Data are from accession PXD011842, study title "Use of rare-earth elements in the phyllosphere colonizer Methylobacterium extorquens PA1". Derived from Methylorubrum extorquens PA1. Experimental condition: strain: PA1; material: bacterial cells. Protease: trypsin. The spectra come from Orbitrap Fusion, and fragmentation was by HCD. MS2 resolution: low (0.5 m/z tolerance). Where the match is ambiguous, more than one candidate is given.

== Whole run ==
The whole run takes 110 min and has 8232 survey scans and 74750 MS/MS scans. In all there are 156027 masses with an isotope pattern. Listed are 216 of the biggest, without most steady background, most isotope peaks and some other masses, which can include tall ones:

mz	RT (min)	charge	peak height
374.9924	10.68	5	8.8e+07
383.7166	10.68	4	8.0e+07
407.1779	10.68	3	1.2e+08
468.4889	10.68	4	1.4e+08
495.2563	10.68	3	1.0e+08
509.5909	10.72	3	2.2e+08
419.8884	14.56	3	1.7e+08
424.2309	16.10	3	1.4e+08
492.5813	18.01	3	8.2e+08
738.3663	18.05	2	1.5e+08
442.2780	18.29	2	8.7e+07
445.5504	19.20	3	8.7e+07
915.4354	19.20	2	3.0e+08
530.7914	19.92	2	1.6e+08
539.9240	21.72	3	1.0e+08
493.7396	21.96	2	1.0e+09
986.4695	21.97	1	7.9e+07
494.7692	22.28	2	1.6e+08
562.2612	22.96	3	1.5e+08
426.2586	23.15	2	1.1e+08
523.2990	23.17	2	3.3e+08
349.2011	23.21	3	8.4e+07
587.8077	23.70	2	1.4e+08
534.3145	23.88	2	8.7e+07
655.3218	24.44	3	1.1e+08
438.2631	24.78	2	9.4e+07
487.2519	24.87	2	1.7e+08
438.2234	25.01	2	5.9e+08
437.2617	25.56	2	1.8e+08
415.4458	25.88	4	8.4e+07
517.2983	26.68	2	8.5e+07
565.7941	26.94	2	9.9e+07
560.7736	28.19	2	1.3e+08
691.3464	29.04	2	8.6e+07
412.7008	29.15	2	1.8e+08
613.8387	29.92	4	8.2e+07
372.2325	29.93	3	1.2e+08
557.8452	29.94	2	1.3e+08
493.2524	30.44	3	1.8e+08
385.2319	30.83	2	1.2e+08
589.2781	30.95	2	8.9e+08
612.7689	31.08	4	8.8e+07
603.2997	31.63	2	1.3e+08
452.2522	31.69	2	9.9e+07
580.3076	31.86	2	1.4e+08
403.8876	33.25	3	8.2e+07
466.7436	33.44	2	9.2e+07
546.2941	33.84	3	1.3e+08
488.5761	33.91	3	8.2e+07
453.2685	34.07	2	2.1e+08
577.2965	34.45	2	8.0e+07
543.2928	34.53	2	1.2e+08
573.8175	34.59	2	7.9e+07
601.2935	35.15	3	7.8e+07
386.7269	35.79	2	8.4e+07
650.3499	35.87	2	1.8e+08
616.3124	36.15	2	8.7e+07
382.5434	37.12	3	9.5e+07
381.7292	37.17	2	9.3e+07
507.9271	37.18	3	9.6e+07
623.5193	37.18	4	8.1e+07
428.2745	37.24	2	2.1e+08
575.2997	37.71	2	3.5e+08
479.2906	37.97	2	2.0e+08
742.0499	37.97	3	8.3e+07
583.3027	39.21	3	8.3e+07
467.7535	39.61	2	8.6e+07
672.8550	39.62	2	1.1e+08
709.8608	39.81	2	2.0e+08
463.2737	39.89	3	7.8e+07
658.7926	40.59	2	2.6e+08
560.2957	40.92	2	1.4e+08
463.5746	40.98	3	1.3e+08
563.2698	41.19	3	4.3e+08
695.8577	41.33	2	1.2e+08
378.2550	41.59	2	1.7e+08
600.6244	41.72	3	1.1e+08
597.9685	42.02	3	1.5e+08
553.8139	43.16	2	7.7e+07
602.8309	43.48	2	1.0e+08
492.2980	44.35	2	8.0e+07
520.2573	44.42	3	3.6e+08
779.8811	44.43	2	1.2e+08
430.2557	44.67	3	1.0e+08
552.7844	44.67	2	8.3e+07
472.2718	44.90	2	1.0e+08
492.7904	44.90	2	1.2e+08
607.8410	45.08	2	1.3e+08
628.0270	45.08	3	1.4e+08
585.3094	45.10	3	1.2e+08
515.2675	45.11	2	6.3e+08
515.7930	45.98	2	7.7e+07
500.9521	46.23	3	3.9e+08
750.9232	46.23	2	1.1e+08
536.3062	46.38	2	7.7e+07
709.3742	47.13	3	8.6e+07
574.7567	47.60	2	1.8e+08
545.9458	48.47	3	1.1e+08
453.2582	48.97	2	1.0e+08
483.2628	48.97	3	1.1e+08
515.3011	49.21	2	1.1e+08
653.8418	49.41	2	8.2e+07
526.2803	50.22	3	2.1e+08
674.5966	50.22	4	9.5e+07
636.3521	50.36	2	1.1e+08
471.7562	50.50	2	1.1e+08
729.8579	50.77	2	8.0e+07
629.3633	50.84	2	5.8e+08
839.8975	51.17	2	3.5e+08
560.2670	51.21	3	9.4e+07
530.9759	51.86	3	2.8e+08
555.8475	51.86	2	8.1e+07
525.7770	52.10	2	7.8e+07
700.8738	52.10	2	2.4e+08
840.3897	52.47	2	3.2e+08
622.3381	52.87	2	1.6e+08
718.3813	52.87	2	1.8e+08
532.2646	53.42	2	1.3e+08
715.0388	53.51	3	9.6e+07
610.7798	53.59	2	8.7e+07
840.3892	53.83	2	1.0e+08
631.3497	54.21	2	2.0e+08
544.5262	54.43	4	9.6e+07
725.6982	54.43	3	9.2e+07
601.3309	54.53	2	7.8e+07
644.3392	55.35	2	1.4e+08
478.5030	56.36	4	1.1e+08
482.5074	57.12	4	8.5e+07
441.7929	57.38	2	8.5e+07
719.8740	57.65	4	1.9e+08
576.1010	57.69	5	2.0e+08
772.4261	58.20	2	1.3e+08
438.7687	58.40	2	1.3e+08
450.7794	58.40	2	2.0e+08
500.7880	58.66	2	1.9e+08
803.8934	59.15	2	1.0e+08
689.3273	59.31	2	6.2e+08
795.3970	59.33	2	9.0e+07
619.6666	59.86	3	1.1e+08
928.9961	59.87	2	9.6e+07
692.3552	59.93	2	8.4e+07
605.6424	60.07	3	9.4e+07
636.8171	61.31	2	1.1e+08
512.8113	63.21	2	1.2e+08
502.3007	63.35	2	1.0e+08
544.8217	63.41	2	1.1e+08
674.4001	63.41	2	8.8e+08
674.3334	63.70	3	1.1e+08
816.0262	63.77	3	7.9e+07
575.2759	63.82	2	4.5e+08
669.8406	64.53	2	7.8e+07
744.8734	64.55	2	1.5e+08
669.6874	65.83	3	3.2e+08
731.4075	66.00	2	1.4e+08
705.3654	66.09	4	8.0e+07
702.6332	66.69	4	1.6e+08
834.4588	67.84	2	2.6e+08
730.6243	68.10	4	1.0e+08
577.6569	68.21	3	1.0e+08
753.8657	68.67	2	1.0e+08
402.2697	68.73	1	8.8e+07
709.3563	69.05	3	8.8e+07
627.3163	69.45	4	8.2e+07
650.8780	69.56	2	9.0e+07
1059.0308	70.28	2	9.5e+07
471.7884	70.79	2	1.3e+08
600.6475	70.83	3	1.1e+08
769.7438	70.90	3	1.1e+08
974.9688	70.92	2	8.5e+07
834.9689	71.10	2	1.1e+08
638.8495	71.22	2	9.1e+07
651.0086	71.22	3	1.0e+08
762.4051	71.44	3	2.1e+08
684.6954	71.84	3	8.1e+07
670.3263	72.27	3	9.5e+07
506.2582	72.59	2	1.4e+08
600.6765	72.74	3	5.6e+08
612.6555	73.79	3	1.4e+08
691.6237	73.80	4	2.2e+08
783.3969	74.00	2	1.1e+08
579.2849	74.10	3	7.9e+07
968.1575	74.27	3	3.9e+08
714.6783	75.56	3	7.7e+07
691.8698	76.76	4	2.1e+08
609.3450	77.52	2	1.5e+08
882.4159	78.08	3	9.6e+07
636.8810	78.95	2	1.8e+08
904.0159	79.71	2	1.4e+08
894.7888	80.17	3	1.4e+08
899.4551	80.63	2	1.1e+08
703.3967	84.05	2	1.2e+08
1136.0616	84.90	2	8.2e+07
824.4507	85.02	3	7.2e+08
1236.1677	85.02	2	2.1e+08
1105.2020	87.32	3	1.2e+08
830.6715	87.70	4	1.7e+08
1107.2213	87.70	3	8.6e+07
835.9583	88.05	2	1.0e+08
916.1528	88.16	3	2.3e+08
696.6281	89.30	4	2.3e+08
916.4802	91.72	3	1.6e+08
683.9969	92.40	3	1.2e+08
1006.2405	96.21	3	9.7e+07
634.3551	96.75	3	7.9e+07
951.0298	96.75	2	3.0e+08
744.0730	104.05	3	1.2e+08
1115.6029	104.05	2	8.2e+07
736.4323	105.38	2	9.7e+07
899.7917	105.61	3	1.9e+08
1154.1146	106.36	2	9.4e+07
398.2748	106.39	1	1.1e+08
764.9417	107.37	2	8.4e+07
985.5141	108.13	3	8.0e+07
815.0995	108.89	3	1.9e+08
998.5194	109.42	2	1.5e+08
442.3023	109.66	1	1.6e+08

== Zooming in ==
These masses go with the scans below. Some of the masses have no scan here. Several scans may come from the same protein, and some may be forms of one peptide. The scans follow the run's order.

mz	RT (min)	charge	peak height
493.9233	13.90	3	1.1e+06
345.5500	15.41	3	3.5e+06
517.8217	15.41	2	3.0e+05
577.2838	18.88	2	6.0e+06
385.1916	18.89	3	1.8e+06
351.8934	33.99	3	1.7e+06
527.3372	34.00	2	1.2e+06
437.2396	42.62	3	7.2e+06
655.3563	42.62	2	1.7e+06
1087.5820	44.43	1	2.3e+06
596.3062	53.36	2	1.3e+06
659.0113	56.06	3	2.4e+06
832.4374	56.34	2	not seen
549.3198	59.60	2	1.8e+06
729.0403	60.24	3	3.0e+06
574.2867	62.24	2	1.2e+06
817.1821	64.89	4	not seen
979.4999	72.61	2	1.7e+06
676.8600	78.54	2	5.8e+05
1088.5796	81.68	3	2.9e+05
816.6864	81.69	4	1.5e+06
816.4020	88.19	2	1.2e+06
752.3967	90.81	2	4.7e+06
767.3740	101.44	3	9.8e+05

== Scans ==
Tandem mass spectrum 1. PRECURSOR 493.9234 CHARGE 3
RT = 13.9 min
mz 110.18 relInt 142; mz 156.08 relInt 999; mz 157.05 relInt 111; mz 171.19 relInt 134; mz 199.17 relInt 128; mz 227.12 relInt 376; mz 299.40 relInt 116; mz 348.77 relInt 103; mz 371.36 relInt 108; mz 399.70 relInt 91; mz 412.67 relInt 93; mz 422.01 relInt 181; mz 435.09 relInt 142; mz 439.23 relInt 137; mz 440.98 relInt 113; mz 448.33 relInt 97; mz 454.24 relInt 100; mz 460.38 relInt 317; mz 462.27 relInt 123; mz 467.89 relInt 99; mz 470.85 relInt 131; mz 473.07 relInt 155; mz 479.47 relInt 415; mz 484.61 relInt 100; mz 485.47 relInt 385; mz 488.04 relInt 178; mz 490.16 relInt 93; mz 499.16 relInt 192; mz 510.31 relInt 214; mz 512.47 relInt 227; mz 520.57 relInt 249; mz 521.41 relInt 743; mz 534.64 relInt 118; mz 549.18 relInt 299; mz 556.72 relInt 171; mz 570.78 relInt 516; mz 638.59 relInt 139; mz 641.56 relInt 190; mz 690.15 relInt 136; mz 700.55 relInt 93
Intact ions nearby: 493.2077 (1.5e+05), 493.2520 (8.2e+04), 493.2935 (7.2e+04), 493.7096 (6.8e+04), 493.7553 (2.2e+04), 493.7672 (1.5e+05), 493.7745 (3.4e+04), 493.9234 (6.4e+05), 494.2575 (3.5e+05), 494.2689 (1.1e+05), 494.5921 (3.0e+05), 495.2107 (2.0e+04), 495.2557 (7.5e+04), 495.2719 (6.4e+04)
Peptide matches:
- TPKRDEDGAAVIAH - very strong, 99%
Protein: Lon protease (lon, A0AAX3WQH4, Methylorubrum extorquens)
Annotated peaks:
immonium H: 110.18
y(1): 156.08
b(2): 199.17
y(2): 227.12
b(7)^2 or y(12)-18^3: 422.01
y(4): 439.23
y(13)^3: 460.38
b(9)^2: 485.47
prec-18^3: 488.04
y(10)^2: 499.16
y(5): 510.31
b(10)^2: 521.41
b(11)^2: 570.78
y(12)^2: 641.56
y(13)^2: 690.15

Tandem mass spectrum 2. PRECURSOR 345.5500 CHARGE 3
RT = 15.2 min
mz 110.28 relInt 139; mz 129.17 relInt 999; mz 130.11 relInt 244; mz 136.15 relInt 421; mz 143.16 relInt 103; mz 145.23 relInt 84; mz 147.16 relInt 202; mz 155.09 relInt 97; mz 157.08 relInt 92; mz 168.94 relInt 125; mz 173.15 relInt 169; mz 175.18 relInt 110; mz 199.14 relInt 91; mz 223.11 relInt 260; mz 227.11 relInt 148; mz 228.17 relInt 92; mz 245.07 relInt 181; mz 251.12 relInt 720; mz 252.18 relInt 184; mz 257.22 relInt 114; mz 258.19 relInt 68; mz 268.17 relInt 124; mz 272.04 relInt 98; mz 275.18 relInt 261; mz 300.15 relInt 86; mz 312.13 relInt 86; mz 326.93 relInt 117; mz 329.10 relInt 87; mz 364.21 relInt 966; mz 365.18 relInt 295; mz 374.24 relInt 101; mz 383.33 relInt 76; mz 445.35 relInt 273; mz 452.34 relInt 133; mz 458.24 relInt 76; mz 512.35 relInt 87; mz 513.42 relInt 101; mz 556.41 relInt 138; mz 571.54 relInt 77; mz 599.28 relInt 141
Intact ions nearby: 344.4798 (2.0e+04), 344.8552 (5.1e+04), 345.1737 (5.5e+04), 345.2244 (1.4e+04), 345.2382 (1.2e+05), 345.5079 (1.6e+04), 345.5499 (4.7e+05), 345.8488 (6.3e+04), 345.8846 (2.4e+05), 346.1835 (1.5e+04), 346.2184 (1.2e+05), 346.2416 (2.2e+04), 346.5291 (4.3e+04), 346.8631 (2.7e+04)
Peptide matches:
- HLIPEAVKK - very strong, 99%
Protein: Lon protease (lon, A0AAX3WQH4, Methylorubrum extorquens)
Annotated peaks:
y(1)-18: 129.17
y(1): 147.16
a(2) or y(4)^2: 223.11
b(2): 251.12
y(2)-18: 257.22
y(2): 275.18
b(3): 364.21
b(3) iso1: 365.18
y(3): 374.24
y(4): 445.35

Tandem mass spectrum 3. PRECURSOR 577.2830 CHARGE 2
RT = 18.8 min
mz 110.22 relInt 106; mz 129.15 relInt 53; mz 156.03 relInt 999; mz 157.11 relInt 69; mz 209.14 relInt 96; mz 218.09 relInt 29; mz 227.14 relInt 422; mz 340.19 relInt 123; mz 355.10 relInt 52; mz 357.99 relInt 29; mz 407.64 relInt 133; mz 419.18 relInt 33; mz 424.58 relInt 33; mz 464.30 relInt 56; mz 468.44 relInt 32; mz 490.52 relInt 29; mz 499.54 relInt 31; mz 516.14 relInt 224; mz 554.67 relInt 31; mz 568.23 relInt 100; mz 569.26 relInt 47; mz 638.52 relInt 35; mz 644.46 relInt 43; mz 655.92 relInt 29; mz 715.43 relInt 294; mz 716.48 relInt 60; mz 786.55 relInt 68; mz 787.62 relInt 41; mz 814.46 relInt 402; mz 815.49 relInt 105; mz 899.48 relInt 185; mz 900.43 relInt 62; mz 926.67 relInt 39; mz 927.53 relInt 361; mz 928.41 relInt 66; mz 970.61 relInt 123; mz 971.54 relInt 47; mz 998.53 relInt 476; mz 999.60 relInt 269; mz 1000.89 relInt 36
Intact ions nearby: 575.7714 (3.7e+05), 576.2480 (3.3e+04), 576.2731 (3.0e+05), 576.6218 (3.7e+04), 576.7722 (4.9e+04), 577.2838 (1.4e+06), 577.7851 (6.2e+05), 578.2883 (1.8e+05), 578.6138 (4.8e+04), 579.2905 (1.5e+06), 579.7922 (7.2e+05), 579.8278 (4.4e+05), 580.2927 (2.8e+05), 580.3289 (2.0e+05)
Relative to scan 1, this peptide measures about 326.20 Da lighter. The peaks in common include that scan's y(1) and y(2). Moved by the same mass, divided by the ion's charge: that scan's b(11)^2 to 407.64 (b(8)^2 here).
Peptide matches:
- RDEDGAAVIAH - very strong, 99%
Protein: Lon protease (lon, A0AAX3WQH4, Methylorubrum extorquens)
Annotated peaks:
immonium H: 110.22
a(1): 129.15
y(1): 156.03
y(2)-18: 209.14
y(2): 227.14
y(3): 340.19
b(8)^2: 407.64
b(4): 516.14
prec-18^2: 568.23
y(7): 638.52
b(6): 644.46
b(7): 715.43
b(7) iso1: 716.48
b(8): 814.46
b(8) iso1: 815.49
a(9): 899.48
b(9): 927.53
b(9) iso1: 928.41
a(10): 970.61
b(10): 998.53
b(10) iso1: 999.60

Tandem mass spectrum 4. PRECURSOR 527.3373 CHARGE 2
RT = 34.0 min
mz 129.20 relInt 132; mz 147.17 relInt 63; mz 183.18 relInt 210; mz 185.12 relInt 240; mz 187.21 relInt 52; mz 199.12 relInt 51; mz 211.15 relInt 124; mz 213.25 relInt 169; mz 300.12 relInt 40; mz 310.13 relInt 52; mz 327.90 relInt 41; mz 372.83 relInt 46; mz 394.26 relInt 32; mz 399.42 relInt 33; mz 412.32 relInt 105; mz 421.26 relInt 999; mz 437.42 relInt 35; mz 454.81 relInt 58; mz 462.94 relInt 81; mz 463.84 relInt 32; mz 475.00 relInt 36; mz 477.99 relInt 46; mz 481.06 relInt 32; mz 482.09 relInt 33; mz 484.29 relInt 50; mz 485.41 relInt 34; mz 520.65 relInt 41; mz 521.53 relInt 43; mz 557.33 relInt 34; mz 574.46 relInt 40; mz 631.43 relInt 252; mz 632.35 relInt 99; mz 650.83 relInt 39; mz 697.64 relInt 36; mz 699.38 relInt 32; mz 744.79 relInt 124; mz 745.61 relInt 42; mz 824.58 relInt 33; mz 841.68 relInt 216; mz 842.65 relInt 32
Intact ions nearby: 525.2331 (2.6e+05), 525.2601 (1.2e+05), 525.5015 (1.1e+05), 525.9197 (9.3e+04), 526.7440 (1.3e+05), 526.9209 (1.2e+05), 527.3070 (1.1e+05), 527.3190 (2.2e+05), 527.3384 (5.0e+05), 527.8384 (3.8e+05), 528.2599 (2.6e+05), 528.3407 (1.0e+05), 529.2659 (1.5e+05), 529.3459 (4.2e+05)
Peptide matches:
- VLPIGGLKEK - very strong, 99%
Protein: Lon protease (lon, A0AAX3WQH4, Methylorubrum extorquens)
Annotated peaks:
y(1)-18: 129.20
y(1): 147.17
a(2): 185.12
b(2): 213.25
y(7)^2: 372.83
y(8)-18^2: 412.32
y(8)^2: 421.26
y(9)^2: 477.99
y(5)-17: 557.33
y(5): 574.46
y(6): 631.43
y(6) iso1: 632.35
y(8)-17: 824.58
y(8): 841.68
y(8) iso1: 842.65

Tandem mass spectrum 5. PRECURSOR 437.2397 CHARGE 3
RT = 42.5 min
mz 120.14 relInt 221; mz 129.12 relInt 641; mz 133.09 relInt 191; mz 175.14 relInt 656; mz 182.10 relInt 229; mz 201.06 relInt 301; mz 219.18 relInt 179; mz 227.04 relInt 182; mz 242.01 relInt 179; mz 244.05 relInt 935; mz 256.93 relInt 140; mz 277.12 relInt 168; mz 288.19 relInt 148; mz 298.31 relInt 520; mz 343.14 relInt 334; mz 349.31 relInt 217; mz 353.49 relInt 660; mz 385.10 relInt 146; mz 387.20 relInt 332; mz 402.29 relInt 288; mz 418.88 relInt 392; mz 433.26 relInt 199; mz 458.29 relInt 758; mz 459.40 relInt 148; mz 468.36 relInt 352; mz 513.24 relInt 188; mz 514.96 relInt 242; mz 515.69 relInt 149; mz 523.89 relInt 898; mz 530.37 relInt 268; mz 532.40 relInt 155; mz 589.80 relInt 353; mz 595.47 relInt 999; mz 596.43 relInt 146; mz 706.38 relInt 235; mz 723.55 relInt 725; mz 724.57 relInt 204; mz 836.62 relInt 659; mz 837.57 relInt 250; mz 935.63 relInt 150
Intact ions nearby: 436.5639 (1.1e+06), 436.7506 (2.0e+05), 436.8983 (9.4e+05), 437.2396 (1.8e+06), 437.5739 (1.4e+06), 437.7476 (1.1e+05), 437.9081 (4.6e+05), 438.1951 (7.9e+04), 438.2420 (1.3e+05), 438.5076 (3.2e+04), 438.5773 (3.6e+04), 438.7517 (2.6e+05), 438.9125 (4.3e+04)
Peptide matches:
- MDQVLQHALVR - very strong, 99%
Protein: Lon protease (lon, A0AAX3WQH4, Methylorubrum extorquens)
Annotated peaks:
y(1): 175.14
a(2): 219.18
y(6)^3: 242.01
y(5)^2: 298.31
b(6)-18^2: 349.31
y(3): 387.20
y(7)^2: 418.88
y(4): 458.29
y(4) iso1: 459.40
y(8)^2: 468.36
y(9)^2: 532.40
y(10)^2: 589.80
y(5): 595.47
y(5) iso1: 596.43
y(6): 723.55
y(6) iso1: 724.57
y(7): 836.62
y(7) iso1: 837.57
y(8): 935.63

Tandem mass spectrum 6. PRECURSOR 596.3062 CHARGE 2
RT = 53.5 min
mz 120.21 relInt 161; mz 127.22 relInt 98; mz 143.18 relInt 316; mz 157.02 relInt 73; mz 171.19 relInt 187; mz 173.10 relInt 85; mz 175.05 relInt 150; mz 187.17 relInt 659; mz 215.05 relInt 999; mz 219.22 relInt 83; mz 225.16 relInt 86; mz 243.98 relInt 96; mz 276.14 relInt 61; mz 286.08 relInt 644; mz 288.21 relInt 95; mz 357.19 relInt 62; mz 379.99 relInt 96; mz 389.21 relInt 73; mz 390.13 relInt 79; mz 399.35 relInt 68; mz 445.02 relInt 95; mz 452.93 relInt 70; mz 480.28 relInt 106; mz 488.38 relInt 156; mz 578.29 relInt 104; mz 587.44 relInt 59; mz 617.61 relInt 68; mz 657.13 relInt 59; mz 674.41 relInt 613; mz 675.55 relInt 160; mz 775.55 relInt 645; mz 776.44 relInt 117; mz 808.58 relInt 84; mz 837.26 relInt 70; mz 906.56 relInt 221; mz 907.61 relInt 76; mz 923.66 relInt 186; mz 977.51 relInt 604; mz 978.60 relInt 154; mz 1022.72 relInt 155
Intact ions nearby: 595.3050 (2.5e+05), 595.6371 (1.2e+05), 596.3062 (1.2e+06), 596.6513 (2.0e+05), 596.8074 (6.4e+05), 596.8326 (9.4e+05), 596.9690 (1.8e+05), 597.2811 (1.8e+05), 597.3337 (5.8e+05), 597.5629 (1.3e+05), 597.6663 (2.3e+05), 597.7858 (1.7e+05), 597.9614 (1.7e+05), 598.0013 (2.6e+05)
Peptide matches:
- DVAMTGEVTLR - very strong, 99%
Protein: Lon protease (lon, A0AAX3WQH4, Methylorubrum extorquens)
Annotated peaks:
y(1)-18: 157.02
y(1): 175.05
a(2): 187.17
b(2): 215.05
b(3): 286.08
y(2): 288.21
b(4)-18: 399.35
y(9)-18^2: 480.28
y(4): 488.38
prec-18^2: 587.44
y(5): 617.61
y(6): 674.41
y(6) iso1: 675.55
y(7): 775.55
y(7) iso1: 776.44
y(8): 906.56
y(8) iso1: 907.61
y(9): 977.51
y(9) iso1: 978.60

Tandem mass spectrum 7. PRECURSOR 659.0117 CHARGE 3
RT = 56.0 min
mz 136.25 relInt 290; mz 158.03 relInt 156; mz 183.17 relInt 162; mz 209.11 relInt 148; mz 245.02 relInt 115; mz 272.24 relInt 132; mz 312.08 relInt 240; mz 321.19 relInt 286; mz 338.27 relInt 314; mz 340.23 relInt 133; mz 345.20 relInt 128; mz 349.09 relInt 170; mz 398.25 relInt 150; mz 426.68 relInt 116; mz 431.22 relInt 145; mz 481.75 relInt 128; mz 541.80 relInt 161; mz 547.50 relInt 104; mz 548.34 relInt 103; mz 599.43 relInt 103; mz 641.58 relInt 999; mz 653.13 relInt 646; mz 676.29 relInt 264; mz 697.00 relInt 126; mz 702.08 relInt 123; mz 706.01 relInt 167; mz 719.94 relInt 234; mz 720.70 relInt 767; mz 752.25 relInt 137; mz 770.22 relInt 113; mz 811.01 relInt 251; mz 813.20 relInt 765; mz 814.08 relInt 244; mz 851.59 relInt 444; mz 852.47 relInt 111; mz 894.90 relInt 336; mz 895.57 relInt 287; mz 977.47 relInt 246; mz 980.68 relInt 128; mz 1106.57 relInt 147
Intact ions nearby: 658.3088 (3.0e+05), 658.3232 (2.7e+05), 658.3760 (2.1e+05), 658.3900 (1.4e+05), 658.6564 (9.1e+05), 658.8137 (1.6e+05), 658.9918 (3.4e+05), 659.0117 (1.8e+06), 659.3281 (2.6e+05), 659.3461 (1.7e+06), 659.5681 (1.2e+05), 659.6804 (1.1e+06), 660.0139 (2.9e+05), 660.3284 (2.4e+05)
Peptide matches:
- QPEPIEWDEPLPAKTPK - very strong, 99%
Protein: Lon protease (lon, A0AAX3WQH4, Methylorubrum extorquens)
Annotated peaks:
b(2)-17: 209.11
y(6)^2: 321.19
b(3)-17: 338.27
y(3): 345.20
y(8)^2: 426.68
y(9)-18^2: 481.75
y(11)^2 or y(6): 641.58
prec-18^3: 653.13
b(6)-18: 676.29
y(12)-18^2: 697.00
y(12)^2: 706.01
b(13)^2: 752.25
y(14)^2: 811.01
y(8): 851.59
y(8) iso1: 852.47
b(8)-18: 977.47
y(9): 980.68
b(9)-18: 1106.57

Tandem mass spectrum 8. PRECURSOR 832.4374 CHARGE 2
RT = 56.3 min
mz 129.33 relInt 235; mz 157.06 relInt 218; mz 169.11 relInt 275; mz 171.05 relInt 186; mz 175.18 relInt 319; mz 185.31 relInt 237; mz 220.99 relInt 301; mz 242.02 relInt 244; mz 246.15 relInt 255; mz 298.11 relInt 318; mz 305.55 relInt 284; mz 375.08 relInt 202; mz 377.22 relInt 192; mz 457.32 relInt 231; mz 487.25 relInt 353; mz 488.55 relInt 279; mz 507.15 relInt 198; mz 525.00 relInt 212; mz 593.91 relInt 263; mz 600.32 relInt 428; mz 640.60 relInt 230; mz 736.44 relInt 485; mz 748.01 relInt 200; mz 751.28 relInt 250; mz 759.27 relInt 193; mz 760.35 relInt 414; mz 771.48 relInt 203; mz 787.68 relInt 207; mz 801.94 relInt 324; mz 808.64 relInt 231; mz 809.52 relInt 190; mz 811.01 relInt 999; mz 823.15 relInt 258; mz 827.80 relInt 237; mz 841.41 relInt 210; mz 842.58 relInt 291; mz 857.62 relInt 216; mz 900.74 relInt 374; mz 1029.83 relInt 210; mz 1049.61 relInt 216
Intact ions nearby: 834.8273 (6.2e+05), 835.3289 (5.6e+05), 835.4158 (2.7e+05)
Peptide matches:
- IAGYTEEEK[Carbamyl]LQIAR - strong, 90%
Protein: Lon protease (lon, A0AAX3WQH4, Methylorubrum extorquens)
Annotated peaks:
a(2) or y(1)-18: 157.06
y(1): 175.18
b(2): 185.31
b(3): 242.02
y(2): 246.15
a(4): 377.22
y(4): 487.25
y(5): 600.32
y(6): 771.48
y(7): 900.74

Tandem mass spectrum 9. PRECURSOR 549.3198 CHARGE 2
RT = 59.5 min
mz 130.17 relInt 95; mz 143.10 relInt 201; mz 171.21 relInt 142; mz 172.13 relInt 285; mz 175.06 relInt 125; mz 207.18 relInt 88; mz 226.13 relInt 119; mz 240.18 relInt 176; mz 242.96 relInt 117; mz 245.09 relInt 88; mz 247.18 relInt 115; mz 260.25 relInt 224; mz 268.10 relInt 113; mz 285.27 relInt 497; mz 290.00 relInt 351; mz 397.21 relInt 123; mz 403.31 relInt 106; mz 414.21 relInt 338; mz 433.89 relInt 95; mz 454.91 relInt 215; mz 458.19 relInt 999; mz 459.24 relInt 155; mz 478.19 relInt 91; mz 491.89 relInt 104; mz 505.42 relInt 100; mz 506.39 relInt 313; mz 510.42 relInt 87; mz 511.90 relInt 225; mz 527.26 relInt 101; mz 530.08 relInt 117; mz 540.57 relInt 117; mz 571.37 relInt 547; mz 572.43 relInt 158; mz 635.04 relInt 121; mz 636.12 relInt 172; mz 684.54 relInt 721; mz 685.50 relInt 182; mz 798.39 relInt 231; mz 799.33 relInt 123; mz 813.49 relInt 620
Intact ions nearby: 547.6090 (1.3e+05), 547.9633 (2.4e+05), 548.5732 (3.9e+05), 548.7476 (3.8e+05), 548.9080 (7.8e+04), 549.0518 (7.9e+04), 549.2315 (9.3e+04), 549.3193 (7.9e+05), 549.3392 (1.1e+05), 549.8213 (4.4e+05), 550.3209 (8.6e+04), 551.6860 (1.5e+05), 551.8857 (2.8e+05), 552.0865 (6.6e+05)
Peptide matches:
- NGLEIIPVSR - very strong, 99%
Protein: Lon protease (lon, A0AAX3WQH4, Methylorubrum extorquens)
Annotated peaks:
b(2): 172.13
y(1): 175.06
y(2)-17: 245.09
b(3)-17: 268.10
b(3): 285.27
b(4)-17: 397.21
b(4): 414.21
y(4): 458.19
y(4) iso1: 459.24
b(5): 527.26
prec-18^2: 540.57
y(5): 571.37
y(5) iso1: 572.43
y(6): 684.54
y(6) iso1: 685.50
y(7): 813.49

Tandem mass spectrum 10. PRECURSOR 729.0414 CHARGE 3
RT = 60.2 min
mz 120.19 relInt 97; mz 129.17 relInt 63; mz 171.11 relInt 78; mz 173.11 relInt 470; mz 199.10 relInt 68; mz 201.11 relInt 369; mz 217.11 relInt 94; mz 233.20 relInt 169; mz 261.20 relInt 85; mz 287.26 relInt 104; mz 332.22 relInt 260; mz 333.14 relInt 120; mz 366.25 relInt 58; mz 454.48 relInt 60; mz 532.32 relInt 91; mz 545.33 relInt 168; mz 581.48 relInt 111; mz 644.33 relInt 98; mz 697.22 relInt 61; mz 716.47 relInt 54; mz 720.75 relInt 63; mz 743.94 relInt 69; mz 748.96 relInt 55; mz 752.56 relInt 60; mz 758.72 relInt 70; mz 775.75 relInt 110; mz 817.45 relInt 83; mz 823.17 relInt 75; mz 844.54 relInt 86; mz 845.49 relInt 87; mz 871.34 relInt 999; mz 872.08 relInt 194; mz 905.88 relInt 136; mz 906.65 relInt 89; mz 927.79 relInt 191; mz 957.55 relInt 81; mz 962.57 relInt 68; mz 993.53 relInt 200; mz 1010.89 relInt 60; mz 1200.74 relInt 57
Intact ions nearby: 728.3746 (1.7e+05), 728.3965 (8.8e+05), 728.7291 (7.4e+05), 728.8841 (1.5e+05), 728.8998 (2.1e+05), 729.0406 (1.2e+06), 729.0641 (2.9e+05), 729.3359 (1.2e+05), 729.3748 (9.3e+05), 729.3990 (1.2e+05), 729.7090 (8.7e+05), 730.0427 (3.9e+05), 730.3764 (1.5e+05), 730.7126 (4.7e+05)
Peptide matches:
- TVMIPEENAKDIAEVPDSVK - strong, 90%
Protein: Lon protease (lon, A0AAX3WQH4, Methylorubrum extorquens)
Annotated peaks:
y(1)-18: 129.17
a(2): 173.11
b(2): 201.11
b(3): 332.22
y(5): 545.33
y(6): 644.33
y(14)-18^2: 748.96
y(8): 844.54
y(16)^2: 871.34
y(17)^2: 927.79
y(9): 957.55
y(11): 1200.74

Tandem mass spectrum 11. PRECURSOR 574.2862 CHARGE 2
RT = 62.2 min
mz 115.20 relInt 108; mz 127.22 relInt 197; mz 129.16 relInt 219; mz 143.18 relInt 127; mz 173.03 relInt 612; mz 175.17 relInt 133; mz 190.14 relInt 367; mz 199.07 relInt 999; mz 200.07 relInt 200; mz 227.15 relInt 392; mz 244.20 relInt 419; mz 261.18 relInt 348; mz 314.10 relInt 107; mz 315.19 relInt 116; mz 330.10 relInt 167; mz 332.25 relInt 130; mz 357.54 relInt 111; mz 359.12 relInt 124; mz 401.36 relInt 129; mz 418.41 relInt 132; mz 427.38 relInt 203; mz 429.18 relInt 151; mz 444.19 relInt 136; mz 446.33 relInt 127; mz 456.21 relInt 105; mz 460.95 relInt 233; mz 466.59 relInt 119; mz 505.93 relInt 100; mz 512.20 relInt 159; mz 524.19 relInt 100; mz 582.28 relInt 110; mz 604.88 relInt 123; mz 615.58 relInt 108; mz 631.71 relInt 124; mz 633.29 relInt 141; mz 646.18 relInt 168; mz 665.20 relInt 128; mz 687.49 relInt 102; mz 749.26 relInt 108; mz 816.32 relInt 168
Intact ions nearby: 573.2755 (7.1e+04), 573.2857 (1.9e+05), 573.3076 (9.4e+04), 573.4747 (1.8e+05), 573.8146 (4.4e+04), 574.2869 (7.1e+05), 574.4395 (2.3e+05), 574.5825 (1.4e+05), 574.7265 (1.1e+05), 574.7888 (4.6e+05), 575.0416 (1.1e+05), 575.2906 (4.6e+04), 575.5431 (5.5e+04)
Peptide matches:
- TVM[Oxidation]IPEENAK - strong, 90%
Protein: Lon protease (lon, A0AAX3WQH4, Methylorubrum extorquens)
Annotated peaks:
a(2): 173.03
y(3)-18: 314.10
b(3)-18: 330.10
y(3): 332.25
y(4) or b(4): 460.95
b(7): 816.32

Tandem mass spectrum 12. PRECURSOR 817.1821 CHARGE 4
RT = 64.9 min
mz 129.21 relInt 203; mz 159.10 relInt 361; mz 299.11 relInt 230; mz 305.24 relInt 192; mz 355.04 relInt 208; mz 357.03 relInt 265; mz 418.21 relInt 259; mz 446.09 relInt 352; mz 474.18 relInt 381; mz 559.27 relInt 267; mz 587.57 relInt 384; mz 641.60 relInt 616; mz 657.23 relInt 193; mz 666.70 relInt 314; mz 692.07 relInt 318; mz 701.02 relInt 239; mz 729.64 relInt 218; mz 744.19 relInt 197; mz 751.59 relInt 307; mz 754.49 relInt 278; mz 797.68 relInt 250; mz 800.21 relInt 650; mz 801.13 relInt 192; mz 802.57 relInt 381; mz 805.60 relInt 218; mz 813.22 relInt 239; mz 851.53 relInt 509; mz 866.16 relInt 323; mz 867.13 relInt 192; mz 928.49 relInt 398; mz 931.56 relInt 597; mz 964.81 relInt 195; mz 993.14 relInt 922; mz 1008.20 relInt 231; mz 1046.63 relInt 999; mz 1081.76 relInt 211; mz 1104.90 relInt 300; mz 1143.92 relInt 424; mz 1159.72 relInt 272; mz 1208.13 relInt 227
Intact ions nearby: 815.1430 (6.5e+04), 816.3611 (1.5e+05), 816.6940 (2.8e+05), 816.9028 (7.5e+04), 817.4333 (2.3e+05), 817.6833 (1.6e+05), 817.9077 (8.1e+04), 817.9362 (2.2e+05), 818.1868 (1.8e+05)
Peptide matches:
- MDQVLQHALVRQPEPIEWDEPLPAKTPK - strong, 90%
Protein: Lon protease (lon, A0AAX3WQH4, Methylorubrum extorquens)
Annotated peaks:
y(1)-18: 129.21
immonium W: 159.10
b(3)-18: 357.03
b(4): 474.18
a(5) or b(10)-18^2: 559.27
y(6) or y(11)^2: 641.60
y(19)^3: 744.19
y(7): 754.49
y(21)^3: 805.60
y(8): 851.53
b(16)^2: 928.49
y(24)^3: 931.56
y(25)^3: 964.81
b(17)^2: 993.14
b(26)^3: 1008.20
b(19)^2: 1143.92
b(20)^2 or y(21)^2: 1208.13

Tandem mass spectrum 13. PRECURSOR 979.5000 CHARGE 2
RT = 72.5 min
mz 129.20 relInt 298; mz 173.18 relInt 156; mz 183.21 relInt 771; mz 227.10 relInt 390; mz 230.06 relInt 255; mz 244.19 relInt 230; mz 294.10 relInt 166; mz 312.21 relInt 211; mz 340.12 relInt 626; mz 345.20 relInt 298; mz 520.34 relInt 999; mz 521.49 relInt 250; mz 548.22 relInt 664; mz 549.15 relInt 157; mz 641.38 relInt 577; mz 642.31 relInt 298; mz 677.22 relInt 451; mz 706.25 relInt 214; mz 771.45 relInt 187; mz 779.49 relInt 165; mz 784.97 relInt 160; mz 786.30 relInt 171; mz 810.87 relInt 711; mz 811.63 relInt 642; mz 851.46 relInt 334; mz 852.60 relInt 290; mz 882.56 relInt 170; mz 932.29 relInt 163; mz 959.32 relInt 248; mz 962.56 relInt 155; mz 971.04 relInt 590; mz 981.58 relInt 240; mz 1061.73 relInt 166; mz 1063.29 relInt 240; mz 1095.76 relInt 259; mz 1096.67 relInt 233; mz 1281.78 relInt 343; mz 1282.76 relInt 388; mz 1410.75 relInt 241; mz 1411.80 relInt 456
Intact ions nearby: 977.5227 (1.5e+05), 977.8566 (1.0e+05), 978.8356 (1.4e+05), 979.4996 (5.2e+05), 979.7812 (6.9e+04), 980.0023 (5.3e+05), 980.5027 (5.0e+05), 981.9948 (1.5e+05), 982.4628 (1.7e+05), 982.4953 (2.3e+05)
Compared with scan 7, the neutral mass is about 17.03 Da lighter. Recurring here: that scan's y(3), y(8), y(12)^2 and y(14)^2.
Peptide matches:
- [Gln->pyro-Glu]-QPEPIEWDEPLPAKTPK - very strong, 99%
Protein: Lon protease (lon, A0AAX3WQH4, Methylorubrum extorquens)
Annotated peaks:
y(1)-18: 129.20
y(2)-17: 227.10
y(2): 244.19
y(3): 345.20
a(5): 520.34
b(5): 548.22
b(5) iso1: 549.15
y(6): 641.38
y(6) iso1: 642.31
b(6): 677.22
y(12)^2: 706.25
y(14)^2: 810.87
y(8): 851.46
y(9)-18: 962.56
y(10): 1095.76
y(11): 1281.78
y(12): 1410.75

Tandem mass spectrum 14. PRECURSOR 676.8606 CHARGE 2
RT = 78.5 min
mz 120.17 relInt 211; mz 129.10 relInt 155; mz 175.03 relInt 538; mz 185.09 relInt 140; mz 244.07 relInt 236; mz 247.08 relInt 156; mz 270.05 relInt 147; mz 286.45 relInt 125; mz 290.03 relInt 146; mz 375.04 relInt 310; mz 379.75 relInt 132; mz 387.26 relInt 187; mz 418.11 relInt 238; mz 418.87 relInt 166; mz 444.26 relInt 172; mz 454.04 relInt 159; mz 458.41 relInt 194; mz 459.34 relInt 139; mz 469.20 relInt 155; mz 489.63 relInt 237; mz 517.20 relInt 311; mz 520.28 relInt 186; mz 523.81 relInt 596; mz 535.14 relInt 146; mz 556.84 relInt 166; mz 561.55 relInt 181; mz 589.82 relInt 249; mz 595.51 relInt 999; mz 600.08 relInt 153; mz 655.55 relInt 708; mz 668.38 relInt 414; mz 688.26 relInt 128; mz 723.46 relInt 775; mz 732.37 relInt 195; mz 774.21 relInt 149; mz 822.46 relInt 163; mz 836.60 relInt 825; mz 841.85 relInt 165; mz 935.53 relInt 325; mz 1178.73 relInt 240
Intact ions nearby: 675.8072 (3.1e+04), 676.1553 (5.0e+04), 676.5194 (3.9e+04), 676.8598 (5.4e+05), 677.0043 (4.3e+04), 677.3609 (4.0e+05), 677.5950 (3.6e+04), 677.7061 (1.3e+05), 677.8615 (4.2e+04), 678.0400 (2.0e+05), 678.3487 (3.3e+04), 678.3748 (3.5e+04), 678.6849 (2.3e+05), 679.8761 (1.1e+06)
Relative to scan 5, this peptide measures about 43.01 Da heavier. Shared peaks include that scan's y(3), y(4), y(5), y(6), y(7) and y(8).
Peptide matches:
- [Carbamyl]-MDQVLQHALVR - moderate, 80%
Protein: Lon protease (lon, A0AAX3WQH4, Methylorubrum extorquens), if the peptide is right
Annotated peaks:
b(1) or y(1): 175.03
b(2): 290.03
y(3): 387.26
b(3): 418.11
y(4): 458.41
b(4): 517.20
y(10)^2 or b(10)^2: 589.82
y(5): 595.51
y(6): 723.46
y(7): 836.60
y(8): 935.53
y(10) or b(10): 1178.73

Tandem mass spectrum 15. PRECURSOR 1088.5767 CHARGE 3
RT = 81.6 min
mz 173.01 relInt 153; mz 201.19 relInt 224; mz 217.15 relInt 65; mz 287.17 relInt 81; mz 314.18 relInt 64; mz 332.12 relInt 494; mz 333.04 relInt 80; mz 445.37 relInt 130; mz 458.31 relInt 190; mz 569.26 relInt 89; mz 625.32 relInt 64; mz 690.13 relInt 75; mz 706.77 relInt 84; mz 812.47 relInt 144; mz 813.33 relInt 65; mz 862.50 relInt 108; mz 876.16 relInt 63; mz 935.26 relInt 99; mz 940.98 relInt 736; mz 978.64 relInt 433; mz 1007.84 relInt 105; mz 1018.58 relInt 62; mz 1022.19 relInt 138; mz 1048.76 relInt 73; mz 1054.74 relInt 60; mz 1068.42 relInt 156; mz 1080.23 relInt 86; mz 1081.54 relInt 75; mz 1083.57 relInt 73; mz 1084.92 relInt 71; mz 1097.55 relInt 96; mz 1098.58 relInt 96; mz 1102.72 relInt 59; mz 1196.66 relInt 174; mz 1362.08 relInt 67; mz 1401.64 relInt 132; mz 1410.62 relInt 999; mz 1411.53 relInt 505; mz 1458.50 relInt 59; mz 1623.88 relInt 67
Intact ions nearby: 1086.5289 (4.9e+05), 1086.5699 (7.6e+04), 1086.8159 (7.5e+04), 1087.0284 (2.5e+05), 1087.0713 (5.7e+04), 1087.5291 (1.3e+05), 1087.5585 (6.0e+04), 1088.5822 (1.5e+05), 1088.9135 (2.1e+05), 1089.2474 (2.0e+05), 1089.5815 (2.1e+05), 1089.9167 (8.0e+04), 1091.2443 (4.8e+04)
Compared with scan 10, the neutral mass is about 1078.61 Da heavier. The peaks in common include scan 10's b(2) and b(3). Moved by the same mass, divided by the ion's charge: scan 10's y(5) to 1623.88 (y(15) here), y(16)^2 to 1410.62 (y(26)^2 here).
Peptide matches:
- TVMIPEENAKDIAEVPDSVKNGLEIIPVSR - strong, 90%
Protein: Lon protease (lon, A0AAX3WQH4, Methylorubrum extorquens)
Annotated peaks:
a(2): 173.01
b(2): 201.19
b(3)-18: 314.18
b(3): 332.12
b(4): 445.37
y(4): 458.31
y(16)-18^3: 569.26
b(13)^2 or y(13)^2: 706.77
y(26)^3: 940.98
y(27)^3: 978.64
y(19)^2: 1018.58
y(28)^3: 1022.19
y(10): 1097.55
y(25)^2: 1362.08
y(26)-18^2 or y(26)-17^2: 1401.64
y(26)^2: 1410.62
y(15): 1623.88

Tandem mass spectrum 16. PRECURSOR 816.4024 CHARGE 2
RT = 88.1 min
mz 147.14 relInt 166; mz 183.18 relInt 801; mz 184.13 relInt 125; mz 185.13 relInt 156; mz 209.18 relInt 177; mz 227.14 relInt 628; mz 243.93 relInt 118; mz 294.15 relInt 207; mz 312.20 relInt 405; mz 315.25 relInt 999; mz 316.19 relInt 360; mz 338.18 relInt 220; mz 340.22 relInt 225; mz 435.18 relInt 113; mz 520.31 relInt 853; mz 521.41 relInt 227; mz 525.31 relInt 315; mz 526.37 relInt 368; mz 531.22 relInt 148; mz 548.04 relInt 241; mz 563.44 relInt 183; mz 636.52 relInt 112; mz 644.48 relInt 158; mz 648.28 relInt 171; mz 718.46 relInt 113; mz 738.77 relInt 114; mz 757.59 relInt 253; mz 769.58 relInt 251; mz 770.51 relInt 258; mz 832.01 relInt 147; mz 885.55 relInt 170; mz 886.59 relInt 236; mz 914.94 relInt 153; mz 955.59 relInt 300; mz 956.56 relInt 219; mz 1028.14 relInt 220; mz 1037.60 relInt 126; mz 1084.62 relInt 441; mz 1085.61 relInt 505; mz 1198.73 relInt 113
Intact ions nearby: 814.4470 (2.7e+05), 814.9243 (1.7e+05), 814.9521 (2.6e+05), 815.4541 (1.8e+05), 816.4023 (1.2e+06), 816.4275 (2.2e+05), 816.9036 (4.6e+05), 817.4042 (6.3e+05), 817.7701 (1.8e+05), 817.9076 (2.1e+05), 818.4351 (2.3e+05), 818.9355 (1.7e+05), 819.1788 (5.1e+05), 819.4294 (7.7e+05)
Compared with scan 13, this peptide measures about 326.20 Da lighter. Shifted by that mass: that scan's y(6) to 315.25 (y(3) here), y(8) to 525.31 (y(5) here), y(10) to 769.58 (y(7) here), y(11) to 955.59 (y(8) here), y(12) to 1084.62 (y(9) here).
Peptide matches:
- [Gln->pyro-Glu]-QPEPIEWDEPLPAK - very strong, 99%
Protein: Lon protease (lon, A0AAX3WQH4, Methylorubrum extorquens)
Annotated peaks:
y(1): 147.14
b(2): 209.18
y(3): 315.25
b(3): 338.18
b(4): 435.18
a(5): 520.31
y(5): 525.31
b(5)-17: 531.22
y(6)-18: 636.52
y(7): 769.58
y(8): 955.59
y(8) iso1: 956.56
y(9): 1084.62

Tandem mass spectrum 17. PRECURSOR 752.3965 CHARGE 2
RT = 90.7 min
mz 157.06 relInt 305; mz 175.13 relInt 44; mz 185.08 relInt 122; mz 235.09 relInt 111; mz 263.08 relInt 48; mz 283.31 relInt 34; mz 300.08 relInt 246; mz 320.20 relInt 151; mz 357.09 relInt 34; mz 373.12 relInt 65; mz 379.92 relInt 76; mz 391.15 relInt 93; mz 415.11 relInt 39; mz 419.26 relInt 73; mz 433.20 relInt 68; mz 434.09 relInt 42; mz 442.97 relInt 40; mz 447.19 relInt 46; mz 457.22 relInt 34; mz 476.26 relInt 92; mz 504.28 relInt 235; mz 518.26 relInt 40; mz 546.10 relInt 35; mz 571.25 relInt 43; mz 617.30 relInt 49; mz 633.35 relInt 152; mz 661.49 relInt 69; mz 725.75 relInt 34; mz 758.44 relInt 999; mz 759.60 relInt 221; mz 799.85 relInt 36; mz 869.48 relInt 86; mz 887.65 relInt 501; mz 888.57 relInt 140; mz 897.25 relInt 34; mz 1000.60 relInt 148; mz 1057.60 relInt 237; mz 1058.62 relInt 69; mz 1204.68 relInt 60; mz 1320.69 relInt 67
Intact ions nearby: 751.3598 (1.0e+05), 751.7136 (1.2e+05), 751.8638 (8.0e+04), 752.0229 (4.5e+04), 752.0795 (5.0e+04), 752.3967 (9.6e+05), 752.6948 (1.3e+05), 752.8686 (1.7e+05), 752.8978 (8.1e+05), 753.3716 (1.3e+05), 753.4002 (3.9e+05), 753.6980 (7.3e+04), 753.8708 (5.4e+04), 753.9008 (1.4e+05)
Peptide matches:
- AIDFGIEPPLFER - very strong, 99%
Protein: Lon protease (lon, A0AAX3WQH4, Methylorubrum extorquens)
Annotated peaks:
a(2) or y(1)-18: 157.06
y(1): 175.13
b(2): 185.08
b(3): 300.08
y(6)^2: 379.92
a(4): 419.26
y(3)-18: 433.20
b(4): 447.19
a(5): 476.26
b(5): 504.28
b(6): 617.30
y(5): 661.49
y(6): 758.44
y(6) iso1: 759.60
y(7)-18: 869.48
y(7): 887.65
y(7) iso1: 888.57
y(8): 1000.60
y(9): 1057.60
y(9) iso1: 1058.62
y(10): 1204.68

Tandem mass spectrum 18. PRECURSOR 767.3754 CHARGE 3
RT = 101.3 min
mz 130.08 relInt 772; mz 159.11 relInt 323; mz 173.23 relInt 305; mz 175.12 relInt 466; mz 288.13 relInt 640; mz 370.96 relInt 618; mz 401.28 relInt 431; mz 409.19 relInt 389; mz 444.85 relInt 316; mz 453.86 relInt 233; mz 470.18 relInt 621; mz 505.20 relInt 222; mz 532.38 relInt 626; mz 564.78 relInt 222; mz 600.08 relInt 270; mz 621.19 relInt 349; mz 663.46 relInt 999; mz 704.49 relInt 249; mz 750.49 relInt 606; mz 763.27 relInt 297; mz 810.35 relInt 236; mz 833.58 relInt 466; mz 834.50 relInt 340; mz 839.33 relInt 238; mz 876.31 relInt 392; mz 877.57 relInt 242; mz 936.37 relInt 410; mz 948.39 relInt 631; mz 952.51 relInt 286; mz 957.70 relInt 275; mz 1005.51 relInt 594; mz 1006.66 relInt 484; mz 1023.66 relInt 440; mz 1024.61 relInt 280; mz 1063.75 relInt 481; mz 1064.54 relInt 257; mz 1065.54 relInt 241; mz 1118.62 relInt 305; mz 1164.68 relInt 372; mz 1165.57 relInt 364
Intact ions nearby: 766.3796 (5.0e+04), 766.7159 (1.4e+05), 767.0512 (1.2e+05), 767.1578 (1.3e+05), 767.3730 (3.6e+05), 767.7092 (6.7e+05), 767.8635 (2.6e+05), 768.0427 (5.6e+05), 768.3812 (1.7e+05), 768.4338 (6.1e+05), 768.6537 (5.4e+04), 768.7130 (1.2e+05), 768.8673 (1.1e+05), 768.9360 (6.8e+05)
Peptide matches:
- HGLTPDEWSITDDGLMMLIR - very strong, 99%
Protein: Lon protease (lon, A0AAX3WQH4, Methylorubrum extorquens)
Annotated peaks:
immonium W: 159.11
y(1): 175.12
y(2): 288.13
y(3): 401.28
b(4): 409.19
y(4): 532.38
b(6): 621.19
y(5): 663.46
b(7): 750.49
b(14)^2: 763.27
b(15)-18^2: 810.35
y(7): 833.58
b(8): 936.37
y(8): 948.39
b(9)-18: 1005.51
b(9)-18 iso1: 1006.66
b(9): 1023.66
b(9) iso1: 1024.61
b(19)^2 or y(9): 1063.75
y(10): 1164.68

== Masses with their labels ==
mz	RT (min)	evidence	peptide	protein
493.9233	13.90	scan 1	TPKRDEDGAAVIAH	lon
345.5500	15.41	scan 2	HLIPEAVKK	lon
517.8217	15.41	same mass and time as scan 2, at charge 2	HLIPEAVKK	lon
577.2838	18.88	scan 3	RDEDGAAVIAH	lon
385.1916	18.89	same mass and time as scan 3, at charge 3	RDEDGAAVIAH	lon
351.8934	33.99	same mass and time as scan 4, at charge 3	VLPIGGLKEK	lon
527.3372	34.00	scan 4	VLPIGGLKEK	lon
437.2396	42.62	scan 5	MDQVLQHALVR	lon
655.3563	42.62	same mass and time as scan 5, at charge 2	MDQVLQHALVR	lon
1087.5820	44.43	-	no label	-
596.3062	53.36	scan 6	DVAMTGEVTLR	lon
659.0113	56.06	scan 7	QPEPIEWDEPLPAKTPK	lon
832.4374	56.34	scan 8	IAGYTEEEK[Carbamyl]LQIAR	lon
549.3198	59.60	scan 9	NGLEIIPVSR	lon
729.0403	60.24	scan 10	TVMIPEENAKDIAEVPDSVK	lon
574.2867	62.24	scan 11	TVM[Oxidation]IPEENAK	lon
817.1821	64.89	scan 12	MDQVLQHALVRQPEPIEWDEPLPAKTPK	lon
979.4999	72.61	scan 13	[Gln->pyro-Glu]-QPEPIEWDEPLPAKTPK	lon
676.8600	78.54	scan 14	[Carbamyl]-MDQVLQHALVR (uncertain)	lon, if the peptide is right
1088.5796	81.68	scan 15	TVMIPEENAKDIAEVPDSVKNGLEIIPVSR	lon
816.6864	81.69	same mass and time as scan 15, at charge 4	TVMIPEENAKDIAEVPDSVKNGLEIIPVSR	lon
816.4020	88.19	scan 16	[Gln->pyro-Glu]-QPEPIEWDEPLPAK	lon
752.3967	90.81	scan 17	AIDFGIEPPLFER	lon
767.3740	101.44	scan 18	HGLTPDEWSITDDGLMMLIR	lon

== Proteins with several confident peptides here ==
- Scans 1, 2, 3, 4, 5, 6, 7, 8, 9, 10, 11, 12, 13, 15, 16, 17 and 18: 16 peptides of Lon protease (lon, A0AAX3WQH4, Methylorubrum extorquens). These scans cover residues 496-509, 511-539, 654-666, 705-715, 718-727 and 738-806 of its 806 residues. Scan 14 may belong here too.